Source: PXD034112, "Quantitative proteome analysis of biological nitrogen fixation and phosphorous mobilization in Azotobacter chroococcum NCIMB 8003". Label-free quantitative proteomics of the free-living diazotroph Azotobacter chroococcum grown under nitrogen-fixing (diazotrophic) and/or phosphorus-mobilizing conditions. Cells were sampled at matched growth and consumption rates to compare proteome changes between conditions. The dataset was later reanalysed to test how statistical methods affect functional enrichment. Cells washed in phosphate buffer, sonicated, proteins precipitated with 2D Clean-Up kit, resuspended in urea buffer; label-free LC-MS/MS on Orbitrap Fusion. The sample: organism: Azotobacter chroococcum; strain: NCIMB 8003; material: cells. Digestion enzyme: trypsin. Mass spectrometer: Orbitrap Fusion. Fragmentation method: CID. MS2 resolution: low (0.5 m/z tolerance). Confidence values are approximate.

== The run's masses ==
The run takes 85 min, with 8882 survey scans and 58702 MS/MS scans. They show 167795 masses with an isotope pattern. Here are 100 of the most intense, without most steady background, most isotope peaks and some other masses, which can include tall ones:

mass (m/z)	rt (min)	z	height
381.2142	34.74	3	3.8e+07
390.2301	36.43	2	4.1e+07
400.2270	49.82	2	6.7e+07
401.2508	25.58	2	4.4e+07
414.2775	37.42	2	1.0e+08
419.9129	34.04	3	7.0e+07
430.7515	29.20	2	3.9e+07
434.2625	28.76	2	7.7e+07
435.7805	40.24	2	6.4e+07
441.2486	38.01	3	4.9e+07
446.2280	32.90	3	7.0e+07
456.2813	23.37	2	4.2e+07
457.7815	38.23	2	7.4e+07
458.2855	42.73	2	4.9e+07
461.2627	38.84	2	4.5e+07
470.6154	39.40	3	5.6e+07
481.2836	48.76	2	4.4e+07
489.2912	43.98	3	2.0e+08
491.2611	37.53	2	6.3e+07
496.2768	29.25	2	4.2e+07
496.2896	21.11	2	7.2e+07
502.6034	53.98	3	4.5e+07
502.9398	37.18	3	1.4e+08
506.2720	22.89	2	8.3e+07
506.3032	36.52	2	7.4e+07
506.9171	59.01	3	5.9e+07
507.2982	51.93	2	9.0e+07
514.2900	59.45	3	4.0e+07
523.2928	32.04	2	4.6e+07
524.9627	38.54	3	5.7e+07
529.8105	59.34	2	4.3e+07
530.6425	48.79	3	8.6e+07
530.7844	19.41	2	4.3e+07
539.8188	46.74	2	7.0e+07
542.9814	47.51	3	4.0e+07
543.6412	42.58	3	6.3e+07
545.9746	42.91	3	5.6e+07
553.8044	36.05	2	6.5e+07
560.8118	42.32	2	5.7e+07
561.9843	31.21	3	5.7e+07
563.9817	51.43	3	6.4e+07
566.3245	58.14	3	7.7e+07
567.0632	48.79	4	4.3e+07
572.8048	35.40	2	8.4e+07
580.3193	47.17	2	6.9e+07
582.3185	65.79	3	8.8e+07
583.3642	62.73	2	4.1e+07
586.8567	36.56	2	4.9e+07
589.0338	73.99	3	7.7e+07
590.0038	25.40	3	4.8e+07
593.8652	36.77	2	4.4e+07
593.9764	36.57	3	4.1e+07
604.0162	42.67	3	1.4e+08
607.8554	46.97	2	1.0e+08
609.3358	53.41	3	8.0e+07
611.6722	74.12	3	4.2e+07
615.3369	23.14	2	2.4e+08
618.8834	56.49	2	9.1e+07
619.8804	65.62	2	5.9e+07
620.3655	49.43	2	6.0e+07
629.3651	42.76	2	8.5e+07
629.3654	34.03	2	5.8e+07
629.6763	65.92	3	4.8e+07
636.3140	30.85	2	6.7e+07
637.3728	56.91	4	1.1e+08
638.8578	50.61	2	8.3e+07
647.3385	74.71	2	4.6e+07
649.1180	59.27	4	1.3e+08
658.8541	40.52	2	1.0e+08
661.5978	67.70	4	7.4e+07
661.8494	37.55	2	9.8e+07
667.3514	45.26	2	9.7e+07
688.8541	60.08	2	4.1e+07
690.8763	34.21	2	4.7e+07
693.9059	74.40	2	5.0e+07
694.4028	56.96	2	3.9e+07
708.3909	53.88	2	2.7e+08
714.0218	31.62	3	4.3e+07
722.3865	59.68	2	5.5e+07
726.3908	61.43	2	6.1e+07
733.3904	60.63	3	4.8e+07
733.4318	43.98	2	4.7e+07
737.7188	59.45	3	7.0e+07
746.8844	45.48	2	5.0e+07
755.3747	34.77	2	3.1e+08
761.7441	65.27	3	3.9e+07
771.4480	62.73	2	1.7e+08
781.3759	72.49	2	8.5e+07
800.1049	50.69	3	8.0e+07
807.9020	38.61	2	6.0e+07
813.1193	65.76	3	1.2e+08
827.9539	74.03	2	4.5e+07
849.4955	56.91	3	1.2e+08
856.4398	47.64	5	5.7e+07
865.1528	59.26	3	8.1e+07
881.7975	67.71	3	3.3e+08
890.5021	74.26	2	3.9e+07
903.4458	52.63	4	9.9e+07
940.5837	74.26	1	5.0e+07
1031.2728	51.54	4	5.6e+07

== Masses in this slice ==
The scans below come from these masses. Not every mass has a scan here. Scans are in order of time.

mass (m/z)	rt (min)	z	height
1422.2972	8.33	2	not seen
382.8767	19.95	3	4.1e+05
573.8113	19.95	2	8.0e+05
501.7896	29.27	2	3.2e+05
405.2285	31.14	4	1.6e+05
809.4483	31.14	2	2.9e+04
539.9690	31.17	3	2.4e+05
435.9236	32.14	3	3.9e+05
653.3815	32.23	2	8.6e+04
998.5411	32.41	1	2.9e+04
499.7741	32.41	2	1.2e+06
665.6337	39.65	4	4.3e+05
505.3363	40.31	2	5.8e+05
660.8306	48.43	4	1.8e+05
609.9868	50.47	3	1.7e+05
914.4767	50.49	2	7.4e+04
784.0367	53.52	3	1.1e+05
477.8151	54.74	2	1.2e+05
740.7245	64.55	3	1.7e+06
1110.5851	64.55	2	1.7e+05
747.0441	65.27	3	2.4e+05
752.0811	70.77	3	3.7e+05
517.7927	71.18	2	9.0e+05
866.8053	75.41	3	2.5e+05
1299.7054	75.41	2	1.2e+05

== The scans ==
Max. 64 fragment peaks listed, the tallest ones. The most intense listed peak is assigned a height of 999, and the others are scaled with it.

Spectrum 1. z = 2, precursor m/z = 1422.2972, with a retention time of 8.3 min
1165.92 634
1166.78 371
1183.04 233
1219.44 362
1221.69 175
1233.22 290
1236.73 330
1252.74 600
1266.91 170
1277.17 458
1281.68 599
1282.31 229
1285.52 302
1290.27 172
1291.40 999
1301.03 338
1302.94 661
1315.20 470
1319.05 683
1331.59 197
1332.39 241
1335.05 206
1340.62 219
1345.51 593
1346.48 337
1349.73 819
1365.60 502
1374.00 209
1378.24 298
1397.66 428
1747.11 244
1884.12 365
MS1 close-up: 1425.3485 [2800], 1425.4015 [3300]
Assignments: none
Sequence: unassigned

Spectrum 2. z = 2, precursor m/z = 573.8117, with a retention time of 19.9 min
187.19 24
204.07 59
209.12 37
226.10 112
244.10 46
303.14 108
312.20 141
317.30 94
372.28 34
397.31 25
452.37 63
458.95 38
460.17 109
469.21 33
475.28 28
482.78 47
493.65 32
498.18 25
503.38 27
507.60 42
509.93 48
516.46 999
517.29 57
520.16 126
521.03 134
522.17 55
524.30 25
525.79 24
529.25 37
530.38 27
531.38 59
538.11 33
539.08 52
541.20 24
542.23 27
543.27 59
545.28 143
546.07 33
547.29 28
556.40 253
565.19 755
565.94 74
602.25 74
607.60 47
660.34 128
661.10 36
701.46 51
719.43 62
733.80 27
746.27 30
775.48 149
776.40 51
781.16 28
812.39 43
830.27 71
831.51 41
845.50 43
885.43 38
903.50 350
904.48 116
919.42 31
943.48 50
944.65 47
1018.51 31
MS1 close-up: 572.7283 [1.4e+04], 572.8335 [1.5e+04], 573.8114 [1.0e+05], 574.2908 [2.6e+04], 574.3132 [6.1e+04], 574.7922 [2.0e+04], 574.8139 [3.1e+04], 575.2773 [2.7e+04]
Assignments: 204.07 [y2 +GK] | 317.30 [y3 +L] | 545.28 [y5 +VE] | 660.34 [y6 +D] | 775.48 [y7 +D] | 903.50 [y8 +K] | 516.46 [y9++ +K] | 244.10 [b2 +DK] | 372.28 [b3 +K] | 602.25 [b5 +DD] | 701.46 [b6 +V] | 943.48 [b8 +EL] | 885.43 [y8-H2O] | 226.10 [b2-H2O] | 469.21 [b4-H2O] | 812.39 [b7-H2O] | 565.19 [precursor-H2O++] | 776.40 [y7 M+1] | 904.48 [y8 M+1]
Sequence: DKKDDVELGK (confidence 0.99)

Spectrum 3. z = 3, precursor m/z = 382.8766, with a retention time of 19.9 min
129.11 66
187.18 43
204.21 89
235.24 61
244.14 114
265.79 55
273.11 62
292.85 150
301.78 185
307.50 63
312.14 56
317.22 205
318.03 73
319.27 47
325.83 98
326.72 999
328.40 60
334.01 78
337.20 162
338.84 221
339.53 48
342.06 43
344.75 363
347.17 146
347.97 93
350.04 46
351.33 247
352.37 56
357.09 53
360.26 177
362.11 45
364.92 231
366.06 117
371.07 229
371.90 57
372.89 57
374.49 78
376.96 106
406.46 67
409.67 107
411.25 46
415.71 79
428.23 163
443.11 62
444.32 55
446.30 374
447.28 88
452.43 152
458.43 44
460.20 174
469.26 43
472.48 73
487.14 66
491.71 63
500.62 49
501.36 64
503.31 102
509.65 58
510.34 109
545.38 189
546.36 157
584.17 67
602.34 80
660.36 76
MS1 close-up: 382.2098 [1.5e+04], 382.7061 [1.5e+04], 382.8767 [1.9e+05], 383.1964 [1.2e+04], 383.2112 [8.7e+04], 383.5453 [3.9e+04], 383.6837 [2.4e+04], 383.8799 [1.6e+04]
The same neutral mass as scan 2, at another charge and at about the same time. Shared peaks include scan 2's b2, b5, y2, y3, y5 and y6.
Assignments: 204.21 [y2 +GK] | 317.22 [y3 +L] | 446.30 [y4 +E] | 545.38 [y5 +V] | 660.36 [y6 +D] | 452.43 [y8++ +KD] | 344.75 [y9+++ +K] | 244.14 [b2 +DK] | 487.14 [b4 +KD] | 602.34 [b5 +D] | 301.78 [b5++] | 351.33 [b6++ +V] | 428.23 [y4-H2O] | 469.26 [b4-H2O] | 292.85 [b5-H2O++] | 376.96 [precursor-H2O+++] | 447.28 [y4 M+1]
Sequence: DKKDDVELGK (confidence 0.99)

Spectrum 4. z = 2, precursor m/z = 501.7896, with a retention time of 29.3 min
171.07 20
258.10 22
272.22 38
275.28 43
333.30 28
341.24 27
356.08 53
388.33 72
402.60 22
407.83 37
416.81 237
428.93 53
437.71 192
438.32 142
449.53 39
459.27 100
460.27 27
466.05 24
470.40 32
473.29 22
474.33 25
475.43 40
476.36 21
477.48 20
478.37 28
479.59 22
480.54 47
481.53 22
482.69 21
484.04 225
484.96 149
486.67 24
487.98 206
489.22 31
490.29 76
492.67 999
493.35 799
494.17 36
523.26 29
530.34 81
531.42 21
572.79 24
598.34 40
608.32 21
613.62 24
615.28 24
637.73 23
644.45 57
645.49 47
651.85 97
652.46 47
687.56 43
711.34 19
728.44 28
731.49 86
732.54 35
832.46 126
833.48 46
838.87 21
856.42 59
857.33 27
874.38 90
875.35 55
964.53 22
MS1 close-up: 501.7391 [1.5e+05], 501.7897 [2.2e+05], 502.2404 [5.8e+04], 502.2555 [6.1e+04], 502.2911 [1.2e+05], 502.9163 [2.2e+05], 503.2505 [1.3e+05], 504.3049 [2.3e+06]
Assignments: 275.28 [y2 +QK] | 388.33 [y3 +L] | 459.27 [y4 +A] | 530.34 [y5 +A] | 644.45 [y6 +N] | 731.49 [y7 +S] | 832.46 [y8 +T] | 416.81 [y8++] | 171.07 [b2 +GL] | 272.22 [b3 +T] | 473.29 [b5 +SN] | 615.28 [b7 +AA] | 728.44 [b8 +L] | 856.42 [b9 +Q] | 341.24 [b4-H2O] | 598.34 [b7-NH3] | 711.34 [b8-NH3] | 492.67 [precursor-H2O++] | 460.27 [y4 M+1] | 531.42 [y5 M+1] | 732.54 [y7 M+1] | 833.48 [y8 M+1] | 857.33 [b9 M+1]
Sequence: GLTSNAALQK (confidence 0.99)

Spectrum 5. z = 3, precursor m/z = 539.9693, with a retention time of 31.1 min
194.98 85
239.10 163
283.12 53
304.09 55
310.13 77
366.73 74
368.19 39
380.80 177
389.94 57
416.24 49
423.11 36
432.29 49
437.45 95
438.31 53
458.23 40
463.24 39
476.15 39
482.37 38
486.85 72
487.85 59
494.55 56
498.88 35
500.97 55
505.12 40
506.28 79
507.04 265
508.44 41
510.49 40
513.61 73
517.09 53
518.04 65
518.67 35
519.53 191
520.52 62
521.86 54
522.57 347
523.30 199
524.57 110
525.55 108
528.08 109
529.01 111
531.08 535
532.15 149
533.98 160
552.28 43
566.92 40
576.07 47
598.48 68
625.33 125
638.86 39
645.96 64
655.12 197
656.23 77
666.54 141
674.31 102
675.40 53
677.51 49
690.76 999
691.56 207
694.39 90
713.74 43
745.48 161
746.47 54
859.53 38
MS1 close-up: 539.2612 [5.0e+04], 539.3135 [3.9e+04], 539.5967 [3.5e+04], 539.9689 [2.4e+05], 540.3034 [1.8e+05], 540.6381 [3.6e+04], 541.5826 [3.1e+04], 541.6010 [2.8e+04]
Assignments: 304.09 [y2 +ER] | 432.29 [y3 +K] | 674.31 [y5 +EL] | 745.48 [y6 +A] | 598.48 [y10++] | 655.12 [y11++ +I] | 690.76 [y12++ +A] | 239.10 [b2 +TH] | 310.13 [b3 +A] | 423.11 [b4 +I] | 552.28 [b5 +E] | 380.80 [b7++ +AH] | 437.45 [b8++ +L] | 675.40 [y5 M+1] | 746.47 [y6 M+1]
Sequence: THAIEAHLAELKER (confidence 0.99)

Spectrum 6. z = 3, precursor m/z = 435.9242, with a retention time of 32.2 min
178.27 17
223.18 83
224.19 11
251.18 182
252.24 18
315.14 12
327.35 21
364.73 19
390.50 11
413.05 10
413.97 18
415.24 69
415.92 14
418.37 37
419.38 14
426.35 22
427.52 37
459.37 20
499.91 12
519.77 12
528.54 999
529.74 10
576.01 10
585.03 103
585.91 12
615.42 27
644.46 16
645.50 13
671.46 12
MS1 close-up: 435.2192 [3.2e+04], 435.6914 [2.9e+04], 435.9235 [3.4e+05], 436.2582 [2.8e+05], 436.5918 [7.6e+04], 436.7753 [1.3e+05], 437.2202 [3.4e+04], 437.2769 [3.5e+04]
Assignments: 415.24 [y7++] | 528.54 [y9++ +PE] | 585.03 [y10++ +L] | 251.18 [b2 +HL] | 426.35 [y3-H2O] | 223.18 [a2]
Sequence: HLPEISQGLRR (confidence 0.90)

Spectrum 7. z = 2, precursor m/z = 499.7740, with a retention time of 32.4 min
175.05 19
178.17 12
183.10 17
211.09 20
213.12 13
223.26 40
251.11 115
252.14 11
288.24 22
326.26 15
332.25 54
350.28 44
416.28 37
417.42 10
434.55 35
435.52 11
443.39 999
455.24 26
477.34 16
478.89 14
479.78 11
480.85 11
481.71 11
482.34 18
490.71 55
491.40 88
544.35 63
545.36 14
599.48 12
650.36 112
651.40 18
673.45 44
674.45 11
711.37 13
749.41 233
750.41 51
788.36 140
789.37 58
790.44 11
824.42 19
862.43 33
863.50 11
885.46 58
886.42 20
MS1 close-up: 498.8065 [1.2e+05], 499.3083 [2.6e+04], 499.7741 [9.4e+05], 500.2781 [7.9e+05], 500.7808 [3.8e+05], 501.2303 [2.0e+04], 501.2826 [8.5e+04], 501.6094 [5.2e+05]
Assignments: 288.24 [y2 +IR] | 416.28 [y3 +Q] | 544.35 [y4 +Q] | 673.45 [y5 +E] | 788.36 [y6 +D] | 885.46 [y7 +P] | 443.39 [y7++] | 211.09 [b2 +LP] | 455.24 [b4 +DE] | 711.37 [b6 +QQ] | 490.71 [precursor-H2O++] | 417.42 [y3 M+1] | 545.36 [y4 M+1] | 674.45 [y5 M+1] | 789.37 [y6 M+1] | 886.42 [y7 M+1]
Sequence: LPDEQQIR (confidence 0.99)

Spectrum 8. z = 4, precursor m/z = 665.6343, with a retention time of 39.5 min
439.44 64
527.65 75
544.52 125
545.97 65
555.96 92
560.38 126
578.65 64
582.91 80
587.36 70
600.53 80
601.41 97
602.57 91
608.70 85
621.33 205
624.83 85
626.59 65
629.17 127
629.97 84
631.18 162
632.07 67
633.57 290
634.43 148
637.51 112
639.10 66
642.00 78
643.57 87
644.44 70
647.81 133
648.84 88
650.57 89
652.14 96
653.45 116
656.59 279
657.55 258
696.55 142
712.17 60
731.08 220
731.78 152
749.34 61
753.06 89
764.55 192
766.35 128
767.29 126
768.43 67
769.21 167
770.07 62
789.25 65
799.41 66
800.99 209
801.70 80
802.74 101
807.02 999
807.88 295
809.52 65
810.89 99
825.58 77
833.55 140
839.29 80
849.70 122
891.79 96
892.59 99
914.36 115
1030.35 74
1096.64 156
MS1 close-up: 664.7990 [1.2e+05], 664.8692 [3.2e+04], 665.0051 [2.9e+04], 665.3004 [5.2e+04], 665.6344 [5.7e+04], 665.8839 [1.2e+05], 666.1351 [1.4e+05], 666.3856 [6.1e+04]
Assignments: none
Sequence: not identified

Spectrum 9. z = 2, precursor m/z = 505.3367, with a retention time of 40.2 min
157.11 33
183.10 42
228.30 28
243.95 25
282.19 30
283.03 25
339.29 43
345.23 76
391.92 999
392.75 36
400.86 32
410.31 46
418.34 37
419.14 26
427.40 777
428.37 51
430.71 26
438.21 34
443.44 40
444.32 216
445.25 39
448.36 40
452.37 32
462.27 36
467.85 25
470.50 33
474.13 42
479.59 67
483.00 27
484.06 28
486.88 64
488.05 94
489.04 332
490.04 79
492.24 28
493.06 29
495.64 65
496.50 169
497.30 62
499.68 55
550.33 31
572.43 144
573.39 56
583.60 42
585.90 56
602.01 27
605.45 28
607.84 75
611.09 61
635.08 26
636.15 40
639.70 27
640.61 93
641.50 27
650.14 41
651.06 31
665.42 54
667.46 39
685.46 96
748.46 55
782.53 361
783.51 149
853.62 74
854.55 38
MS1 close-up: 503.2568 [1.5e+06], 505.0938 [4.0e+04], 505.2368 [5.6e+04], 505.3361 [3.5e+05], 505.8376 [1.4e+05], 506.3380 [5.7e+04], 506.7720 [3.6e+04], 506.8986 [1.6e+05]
Assignments: 345.23 [y3 +LGR] | 444.32 [y4 +V] | 572.43 [y5 +K] | 685.46 [y6 +L] | 782.53 [y7 +P] | 391.92 [y7++] | 853.62 [y8 +A] | 427.40 [y8++] | 438.21 [b5] | 665.42 [b7 +KV] | 496.50 [precursor-H2O++] | 445.25 [y4 M+1] | 573.39 [y5 M+1] | 783.51 [y7 M+1] | 854.55 [y8 M+1]
Sequence: GVAPLKVLGR (confidence 0.99)

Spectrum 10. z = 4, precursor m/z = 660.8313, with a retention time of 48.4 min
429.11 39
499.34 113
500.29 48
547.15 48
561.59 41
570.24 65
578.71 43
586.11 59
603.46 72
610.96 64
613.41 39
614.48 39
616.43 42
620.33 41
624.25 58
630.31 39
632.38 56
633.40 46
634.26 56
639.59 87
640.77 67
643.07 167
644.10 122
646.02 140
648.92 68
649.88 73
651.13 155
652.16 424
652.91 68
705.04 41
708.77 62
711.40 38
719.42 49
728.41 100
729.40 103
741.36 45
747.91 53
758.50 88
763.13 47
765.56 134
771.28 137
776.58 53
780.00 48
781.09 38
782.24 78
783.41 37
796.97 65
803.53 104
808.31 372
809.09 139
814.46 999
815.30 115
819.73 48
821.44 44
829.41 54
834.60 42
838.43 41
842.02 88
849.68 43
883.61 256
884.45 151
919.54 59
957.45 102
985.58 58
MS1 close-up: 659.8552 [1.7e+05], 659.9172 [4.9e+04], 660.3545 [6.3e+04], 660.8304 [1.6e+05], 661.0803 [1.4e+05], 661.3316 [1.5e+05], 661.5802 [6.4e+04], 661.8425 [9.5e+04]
Assignments: 499.34 [y5] | 728.41 [y8 +GTA] | 771.28 [y21+++] | 814.46 [y22+++ +E] | 803.53 [b7] | 883.61 [b15++] | 957.45 [b16++ +F] | 808.31 [y22-H2O+++] | 500.29 [y5 M+1]
Sequence: TVEAMRDVC[+57.0215]IARYEAFGTAGHASK (confidence 0.90)

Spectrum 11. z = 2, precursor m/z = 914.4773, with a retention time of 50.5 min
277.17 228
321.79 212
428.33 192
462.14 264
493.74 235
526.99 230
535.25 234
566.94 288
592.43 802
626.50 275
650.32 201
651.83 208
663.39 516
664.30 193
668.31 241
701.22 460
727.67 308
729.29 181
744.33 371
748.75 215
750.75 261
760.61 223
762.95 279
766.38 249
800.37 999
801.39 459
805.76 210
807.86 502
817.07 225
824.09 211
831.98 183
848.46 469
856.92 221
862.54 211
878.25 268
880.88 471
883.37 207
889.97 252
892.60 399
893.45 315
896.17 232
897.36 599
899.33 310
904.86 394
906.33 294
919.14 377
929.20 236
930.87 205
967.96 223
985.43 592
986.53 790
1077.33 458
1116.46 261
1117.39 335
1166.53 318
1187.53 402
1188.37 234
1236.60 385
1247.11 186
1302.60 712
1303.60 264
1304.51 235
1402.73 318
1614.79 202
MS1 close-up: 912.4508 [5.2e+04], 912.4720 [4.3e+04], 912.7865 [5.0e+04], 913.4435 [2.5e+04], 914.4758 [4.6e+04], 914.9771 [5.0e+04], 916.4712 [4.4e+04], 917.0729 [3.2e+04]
Assignments: 535.25 [y4] | 592.43 [y5 +G] | 663.39 [y6 +A] | 800.37 [y7 +H] | 985.43 [y9 +GQ] | 1116.46 [y10 +M] | 1187.53 [y11 +A] | 1302.60 [y12 +D] | 651.83 [y12++] | 701.22 [y13++ +V] | 750.75 [y14++ +V] | 807.86 [y15++ +I] | 1236.60 [b12] | 664.30 [y6 M+1] | 801.39 [y7 M+1] | 1188.37 [y11 M+1] | 1303.60 [y12 M+1]
Sequence: TLIVVDAMGQHAGTVC[+57.0215]R (confidence 0.99)

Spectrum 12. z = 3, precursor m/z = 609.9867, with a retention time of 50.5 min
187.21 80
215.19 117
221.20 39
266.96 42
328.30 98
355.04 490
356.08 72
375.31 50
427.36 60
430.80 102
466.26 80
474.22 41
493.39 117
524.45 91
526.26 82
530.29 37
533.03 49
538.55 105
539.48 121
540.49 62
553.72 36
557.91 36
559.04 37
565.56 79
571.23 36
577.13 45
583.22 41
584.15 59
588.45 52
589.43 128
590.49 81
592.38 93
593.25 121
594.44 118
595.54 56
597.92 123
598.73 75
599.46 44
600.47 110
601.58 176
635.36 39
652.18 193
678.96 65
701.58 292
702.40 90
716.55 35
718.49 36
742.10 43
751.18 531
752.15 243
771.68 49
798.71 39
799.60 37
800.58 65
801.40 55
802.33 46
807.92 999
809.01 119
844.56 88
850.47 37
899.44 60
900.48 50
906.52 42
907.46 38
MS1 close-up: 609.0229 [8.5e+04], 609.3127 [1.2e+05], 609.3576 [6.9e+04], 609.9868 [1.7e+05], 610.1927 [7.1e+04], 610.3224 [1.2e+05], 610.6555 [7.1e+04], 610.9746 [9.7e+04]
The same neutral mass as scan 11, at another charge and at about the same time. Shared peaks include that scan's y5, y7, y12++, y13++ and y14++.
Assignments: 592.38 [y5] | 800.58 [y7 +HA] | 493.39 [y9++ +GQ] | 559.04 [y10++ +M] | 652.18 [y12++ +DA] | 701.58 [y13++ +V] | 751.18 [y14++ +V] | 215.19 [b2 +TL] | 328.30 [b3 +I] | 427.36 [b4 +V] | 526.26 [b5 +V] | 187.21 [a2]
Sequence: TLIVVDAMGQHAGTVC[+57.0215]R (confidence 0.99)

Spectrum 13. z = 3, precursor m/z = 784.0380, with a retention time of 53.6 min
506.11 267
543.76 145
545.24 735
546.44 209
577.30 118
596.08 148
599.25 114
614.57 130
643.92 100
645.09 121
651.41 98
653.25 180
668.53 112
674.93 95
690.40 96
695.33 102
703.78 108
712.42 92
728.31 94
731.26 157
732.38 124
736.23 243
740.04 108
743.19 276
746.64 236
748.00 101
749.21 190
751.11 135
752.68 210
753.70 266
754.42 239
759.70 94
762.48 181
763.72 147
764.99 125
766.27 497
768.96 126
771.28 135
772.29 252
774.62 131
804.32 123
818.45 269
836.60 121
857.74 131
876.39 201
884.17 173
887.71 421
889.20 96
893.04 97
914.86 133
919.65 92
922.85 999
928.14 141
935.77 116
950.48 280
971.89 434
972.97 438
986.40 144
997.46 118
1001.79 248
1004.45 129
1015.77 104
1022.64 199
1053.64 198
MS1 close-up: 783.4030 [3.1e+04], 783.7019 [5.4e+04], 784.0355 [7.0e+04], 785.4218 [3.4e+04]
Assignments: 643.92 [y10++] | 922.85 [y16++] | 971.89 [y17++ +V] | 1053.64 [y18++ +Y] | 506.11 [b5] | 577.30 [b6 +A]
Sequence: GDAYVASDVGQHQMFAAQYYK at M+1 (confidence 0.30); alternatively anything else (confidence 0.70)

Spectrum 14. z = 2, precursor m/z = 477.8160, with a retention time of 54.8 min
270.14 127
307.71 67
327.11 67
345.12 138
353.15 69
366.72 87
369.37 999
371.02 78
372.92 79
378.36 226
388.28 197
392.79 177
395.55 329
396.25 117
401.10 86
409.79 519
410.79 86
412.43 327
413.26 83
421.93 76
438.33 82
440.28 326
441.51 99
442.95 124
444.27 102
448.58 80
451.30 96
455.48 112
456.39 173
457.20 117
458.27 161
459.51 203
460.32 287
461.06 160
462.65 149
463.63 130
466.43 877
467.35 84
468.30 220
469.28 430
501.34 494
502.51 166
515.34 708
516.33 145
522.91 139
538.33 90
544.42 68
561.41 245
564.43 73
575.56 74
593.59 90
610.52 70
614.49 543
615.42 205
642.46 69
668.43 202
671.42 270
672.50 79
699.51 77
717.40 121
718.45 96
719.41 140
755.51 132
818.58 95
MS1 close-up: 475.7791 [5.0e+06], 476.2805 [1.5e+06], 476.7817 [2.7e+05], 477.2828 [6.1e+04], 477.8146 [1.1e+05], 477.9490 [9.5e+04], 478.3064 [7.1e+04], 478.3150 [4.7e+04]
Assignments: 345.12 [y3 +VAR] | 458.27 [y4 +I] | 515.34 [y5 +G] | 614.49 [y6 +V] | 307.71 [y6++] | 671.42 [y7 +G] | 392.79 [y8++ +L] | 610.52 [b7] | 440.28 [b5 or y4-H2O] | 516.33 [y5 M+1] | 615.42 [y6 M+1] | 672.50 [y7 M+1]
Sequence: LGLGVGIVAR (confidence 0.85); alternatively anything else (confidence 0.15)

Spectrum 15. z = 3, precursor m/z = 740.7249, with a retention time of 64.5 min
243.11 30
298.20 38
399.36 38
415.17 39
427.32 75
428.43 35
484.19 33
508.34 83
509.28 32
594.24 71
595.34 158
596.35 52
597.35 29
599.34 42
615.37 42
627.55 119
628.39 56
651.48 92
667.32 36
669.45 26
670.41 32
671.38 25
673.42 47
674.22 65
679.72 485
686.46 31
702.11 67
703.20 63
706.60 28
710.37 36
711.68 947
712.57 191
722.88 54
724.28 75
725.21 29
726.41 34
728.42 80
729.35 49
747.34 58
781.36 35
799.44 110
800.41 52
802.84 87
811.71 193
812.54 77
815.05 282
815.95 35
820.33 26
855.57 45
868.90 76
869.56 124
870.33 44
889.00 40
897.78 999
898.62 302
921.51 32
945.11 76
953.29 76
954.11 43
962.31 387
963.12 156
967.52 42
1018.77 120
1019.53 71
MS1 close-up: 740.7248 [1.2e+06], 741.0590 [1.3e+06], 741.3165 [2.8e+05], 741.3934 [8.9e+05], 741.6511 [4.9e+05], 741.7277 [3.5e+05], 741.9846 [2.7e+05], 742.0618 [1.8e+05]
Assignments: 508.34 [y4] | 595.34 [y5 +S] | 855.57 [y7 +LF] | 627.55 [y11++] | 711.68 [y13++ +PA] | 811.71 [y15++ +EA] | 897.78 [y17++ +GD] | 962.31 [y18++ +E] | 1018.77 [y19++ +L] | 679.72 [y19+++] | 427.32 [b4] | 599.34 [b6 +GD] | 728.42 [b7 +E] | 799.44 [b8 +A] | 710.37 [b7-H2O] | 509.28 [y4 M+1] | 596.35 [y5 M+1] | 729.35 [b7 M+1] | 800.41 [b8 M+1]
Sequence: LALEGDEAPAPATELFSPVHR (confidence 0.99)

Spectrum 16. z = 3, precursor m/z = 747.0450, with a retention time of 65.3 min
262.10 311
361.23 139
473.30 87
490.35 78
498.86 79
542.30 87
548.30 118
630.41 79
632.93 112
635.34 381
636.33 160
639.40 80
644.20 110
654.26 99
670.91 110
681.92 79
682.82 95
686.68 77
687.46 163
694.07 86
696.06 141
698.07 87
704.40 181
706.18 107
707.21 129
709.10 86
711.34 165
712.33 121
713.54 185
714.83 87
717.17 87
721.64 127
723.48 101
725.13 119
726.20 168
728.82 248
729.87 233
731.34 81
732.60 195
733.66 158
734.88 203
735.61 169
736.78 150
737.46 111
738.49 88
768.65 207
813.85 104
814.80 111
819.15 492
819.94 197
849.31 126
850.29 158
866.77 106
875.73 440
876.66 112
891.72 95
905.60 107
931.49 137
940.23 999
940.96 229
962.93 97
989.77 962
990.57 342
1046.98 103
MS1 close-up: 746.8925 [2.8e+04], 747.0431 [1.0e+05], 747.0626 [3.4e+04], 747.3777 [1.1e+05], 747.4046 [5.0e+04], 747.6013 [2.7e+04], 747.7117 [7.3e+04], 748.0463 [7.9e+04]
Assignments: 548.30 [y4] | 635.34 [y5 +S] | 849.31 [y7 +VD] | 768.65 [y14++] | 819.15 [y15++ +T] | 875.73 [y16++ +L] | 940.23 [y17++ +E] | 989.77 [y18++ +V] | 262.10 [b2 +FN] | 361.23 [b3 +V] | 490.35 [b4 +E] | 704.40 [b6 +LT] | 639.40 [b12++] | 696.06 [b13++ +L] | 630.41 [b12-H2O++] | 636.33 [y5 M+1]
Sequence: FNVELTDGDTGKLVDSPFER (confidence 0.99)

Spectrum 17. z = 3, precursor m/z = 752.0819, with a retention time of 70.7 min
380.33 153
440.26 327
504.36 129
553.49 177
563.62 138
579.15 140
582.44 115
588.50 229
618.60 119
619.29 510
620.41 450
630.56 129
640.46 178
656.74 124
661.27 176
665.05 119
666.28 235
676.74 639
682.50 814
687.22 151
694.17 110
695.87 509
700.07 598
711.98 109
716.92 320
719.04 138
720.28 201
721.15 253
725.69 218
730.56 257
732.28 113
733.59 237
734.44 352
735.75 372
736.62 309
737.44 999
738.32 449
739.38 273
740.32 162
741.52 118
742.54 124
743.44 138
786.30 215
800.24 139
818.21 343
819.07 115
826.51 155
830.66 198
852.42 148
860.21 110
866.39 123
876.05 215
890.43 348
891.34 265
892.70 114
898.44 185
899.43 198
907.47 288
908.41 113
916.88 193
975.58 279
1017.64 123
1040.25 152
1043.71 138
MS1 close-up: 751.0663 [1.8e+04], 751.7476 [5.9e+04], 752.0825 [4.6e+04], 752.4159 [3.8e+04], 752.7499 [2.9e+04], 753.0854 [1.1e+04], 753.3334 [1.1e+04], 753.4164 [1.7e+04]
Assignments: 440.26 [y4] | 553.49 [y5 +L] | 666.28 [y6 +L] | 737.44 [y7 +A] | 852.42 [y8 +D] | 682.50 [y12++] | 818.21 [y15++ +AAE] | 975.58 [y18++ +AED] | 619.29 [b5] | 890.43 [b8 +AAE] | 588.50 [b10++ +ER] | 907.47 [b16++] | 1040.25 [b19++ +PPA] | 738.32 [y7 M+1]
Sequence: FRAEDAAEERILDALLPPAR at M+1 (confidence 0.99)

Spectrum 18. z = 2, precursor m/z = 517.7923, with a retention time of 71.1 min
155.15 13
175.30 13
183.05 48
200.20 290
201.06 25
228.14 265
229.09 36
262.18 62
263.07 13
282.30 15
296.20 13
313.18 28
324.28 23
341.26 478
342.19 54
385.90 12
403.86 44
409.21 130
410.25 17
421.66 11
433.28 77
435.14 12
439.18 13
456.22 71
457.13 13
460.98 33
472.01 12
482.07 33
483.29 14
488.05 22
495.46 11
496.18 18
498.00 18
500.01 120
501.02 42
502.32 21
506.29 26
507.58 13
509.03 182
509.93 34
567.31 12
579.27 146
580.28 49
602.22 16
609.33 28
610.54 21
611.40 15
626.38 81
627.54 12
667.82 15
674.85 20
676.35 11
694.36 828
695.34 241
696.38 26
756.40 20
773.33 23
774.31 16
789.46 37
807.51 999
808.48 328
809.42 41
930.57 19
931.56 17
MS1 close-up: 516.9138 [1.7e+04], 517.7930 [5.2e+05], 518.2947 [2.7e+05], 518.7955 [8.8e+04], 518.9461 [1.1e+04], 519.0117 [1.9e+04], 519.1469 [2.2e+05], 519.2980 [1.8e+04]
Assignments: 262.18 [y2 +SR] | 409.21 [y3 +F] | 579.27 [y5 +GL] | 694.36 [y6 +D] | 807.51 [y7 +I] | 460.98 [y8++ +L] | 228.14 [b2 +NL] | 341.26 [b3 +I] | 456.22 [b4 +D] | 626.38 [b6 +GL] | 773.33 [b7 +F] | 789.46 [y7-H2O] | 324.28 [b3-NH3] | 609.33 [b6-NH3] | 200.20 [a2] | 313.18 [a3] | 509.03 [precursor-H2O++] | 410.25 [y3 M+1] | 457.13 [b4 M+1] | 580.28 [y5 M+1] | 627.54 [b6 M+1] | 695.34 [y6 M+1] | 808.48 [y7 M+1]
Sequence: NLIDGLFSR (confidence 0.99)

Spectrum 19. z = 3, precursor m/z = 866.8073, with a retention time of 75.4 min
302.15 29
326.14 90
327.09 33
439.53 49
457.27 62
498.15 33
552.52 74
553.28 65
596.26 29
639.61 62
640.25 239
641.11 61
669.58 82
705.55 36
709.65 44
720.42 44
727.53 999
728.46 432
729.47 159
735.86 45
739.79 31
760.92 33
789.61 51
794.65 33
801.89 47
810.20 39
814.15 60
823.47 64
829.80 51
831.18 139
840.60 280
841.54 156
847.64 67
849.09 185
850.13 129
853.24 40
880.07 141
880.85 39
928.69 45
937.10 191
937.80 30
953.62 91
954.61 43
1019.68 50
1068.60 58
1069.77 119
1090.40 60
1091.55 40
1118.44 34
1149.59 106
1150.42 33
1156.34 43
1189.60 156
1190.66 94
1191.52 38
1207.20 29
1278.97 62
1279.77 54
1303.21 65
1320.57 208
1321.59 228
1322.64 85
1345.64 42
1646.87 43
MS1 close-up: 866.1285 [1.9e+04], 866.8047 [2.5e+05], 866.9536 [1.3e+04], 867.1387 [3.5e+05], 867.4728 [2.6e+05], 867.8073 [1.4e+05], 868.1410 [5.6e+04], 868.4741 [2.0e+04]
Assignments: 727.53 [y6] | 840.60 [y7 +L] | 953.62 [y8 +I] | 1068.60 [y9 +D] | 1278.97 [y11 +PL] | 640.25 [y11++] | 705.55 [y12++ +M] | 1149.59 [y20++] | 302.15 [b3 +AMV] | 669.58 [b7] | 1189.60 [b11] | 1320.57 [b12 +M] | 880.07 [b16++] | 1156.34 [b21++] | 728.46 [y6 M+1] | 841.54 [y7 M+1] | 954.61 [y8 M+1] | 1190.66 [b11 M+1] | 1279.77 [y11 M+1]
Sequence: AMVPVGNYEEVMPLDILPTQLLR (confidence 0.90)

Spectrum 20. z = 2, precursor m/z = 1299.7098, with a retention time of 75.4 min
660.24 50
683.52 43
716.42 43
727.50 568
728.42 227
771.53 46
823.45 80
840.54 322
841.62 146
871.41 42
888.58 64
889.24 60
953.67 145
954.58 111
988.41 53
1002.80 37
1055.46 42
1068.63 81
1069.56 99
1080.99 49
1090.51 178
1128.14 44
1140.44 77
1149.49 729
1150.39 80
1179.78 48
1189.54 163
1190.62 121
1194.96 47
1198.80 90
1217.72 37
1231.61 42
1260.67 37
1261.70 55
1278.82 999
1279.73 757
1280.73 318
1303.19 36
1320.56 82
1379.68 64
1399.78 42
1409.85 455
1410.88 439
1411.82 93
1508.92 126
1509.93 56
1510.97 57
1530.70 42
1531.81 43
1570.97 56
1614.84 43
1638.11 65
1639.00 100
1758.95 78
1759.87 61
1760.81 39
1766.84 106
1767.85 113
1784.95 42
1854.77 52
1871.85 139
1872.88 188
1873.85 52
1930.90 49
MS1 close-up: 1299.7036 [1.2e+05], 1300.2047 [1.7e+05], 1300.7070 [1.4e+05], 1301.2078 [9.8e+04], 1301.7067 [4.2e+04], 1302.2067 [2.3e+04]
The same neutral mass as scan 19, at another charge and at about the same time. Shared peaks include scan 19's b11, b12, y6, y7, y8, y9, y11 and y20++.
Assignments: 727.50 [y6] | 840.54 [y7 +L] | 953.67 [y8 +I] | 1068.63 [y9 +D] | 1278.82 [y11 +PL] | 1409.85 [y12 +M] | 1508.92 [y13 +V] | 1766.84 [y15 +EE] | 1149.49 [y20++] | 1198.80 [y21++ +V] | 1090.51 [b10] | 1189.54 [b11 +V] | 1320.56 [b12 +M] | 1530.70 [b14 +PL] | 1758.95 [b16 +DI] | 1871.85 [b17 +L] | 823.45 [y7-NH3] | 1261.70 [y11-NH3] | 1399.78 [b13-H2O] | 728.42 [y6 M+1] | 841.62 [y7 M+1] | 954.58 [y8 M+1] | 1190.62 [b11 M+1] | 1279.73 [y11 M+1] | 1410.88 [y12 M+1] | 1509.93 [y13 M+1] | 1531.81 [b14 M+1] | 1759.87 [b16 M+1] | 1767.85 [y15 M+1] | 1872.88 [b17 M+1]
Sequence: AMVPVGNYEEVMPLDILPTQLLR (confidence 0.99)

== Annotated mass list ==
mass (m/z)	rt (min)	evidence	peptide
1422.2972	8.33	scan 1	unassigned
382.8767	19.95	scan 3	DKKDDVELGK
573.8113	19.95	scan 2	DKKDDVELGK
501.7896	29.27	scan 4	GLTSNAALQK
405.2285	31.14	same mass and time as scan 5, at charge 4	THAIEAHLAELKER
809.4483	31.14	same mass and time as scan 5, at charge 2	THAIEAHLAELKER
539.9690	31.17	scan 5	THAIEAHLAELKER
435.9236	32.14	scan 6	HLPEISQGLRR
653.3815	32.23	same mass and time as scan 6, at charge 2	HLPEISQGLRR
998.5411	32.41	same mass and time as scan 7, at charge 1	LPDEQQIR
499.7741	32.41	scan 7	LPDEQQIR
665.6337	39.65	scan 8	unassigned
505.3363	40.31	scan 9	GVAPLKVLGR
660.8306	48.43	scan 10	TVEAMRDVC[+57.0215]IARYEAFGTAGHASK
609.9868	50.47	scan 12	TLIVVDAMGQHAGTVC[+57.0215]R
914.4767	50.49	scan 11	TLIVVDAMGQHAGTVC[+57.0215]R
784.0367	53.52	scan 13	GDAYVASDVGQHQMFAAQYYK at M+1 (only a guess)
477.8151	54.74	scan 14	LGLGVGIVAR
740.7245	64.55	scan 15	LALEGDEAPAPATELFSPVHR
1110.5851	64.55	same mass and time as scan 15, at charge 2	LALEGDEAPAPATELFSPVHR
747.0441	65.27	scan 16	FNVELTDGDTGKLVDSPFER
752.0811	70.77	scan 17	FRAEDAAEERILDALLPPAR at M+1
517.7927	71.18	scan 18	NLIDGLFSR
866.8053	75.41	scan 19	AMVPVGNYEEVMPLDILPTQLLR
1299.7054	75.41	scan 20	AMVPVGNYEEVMPLDILPTQLLR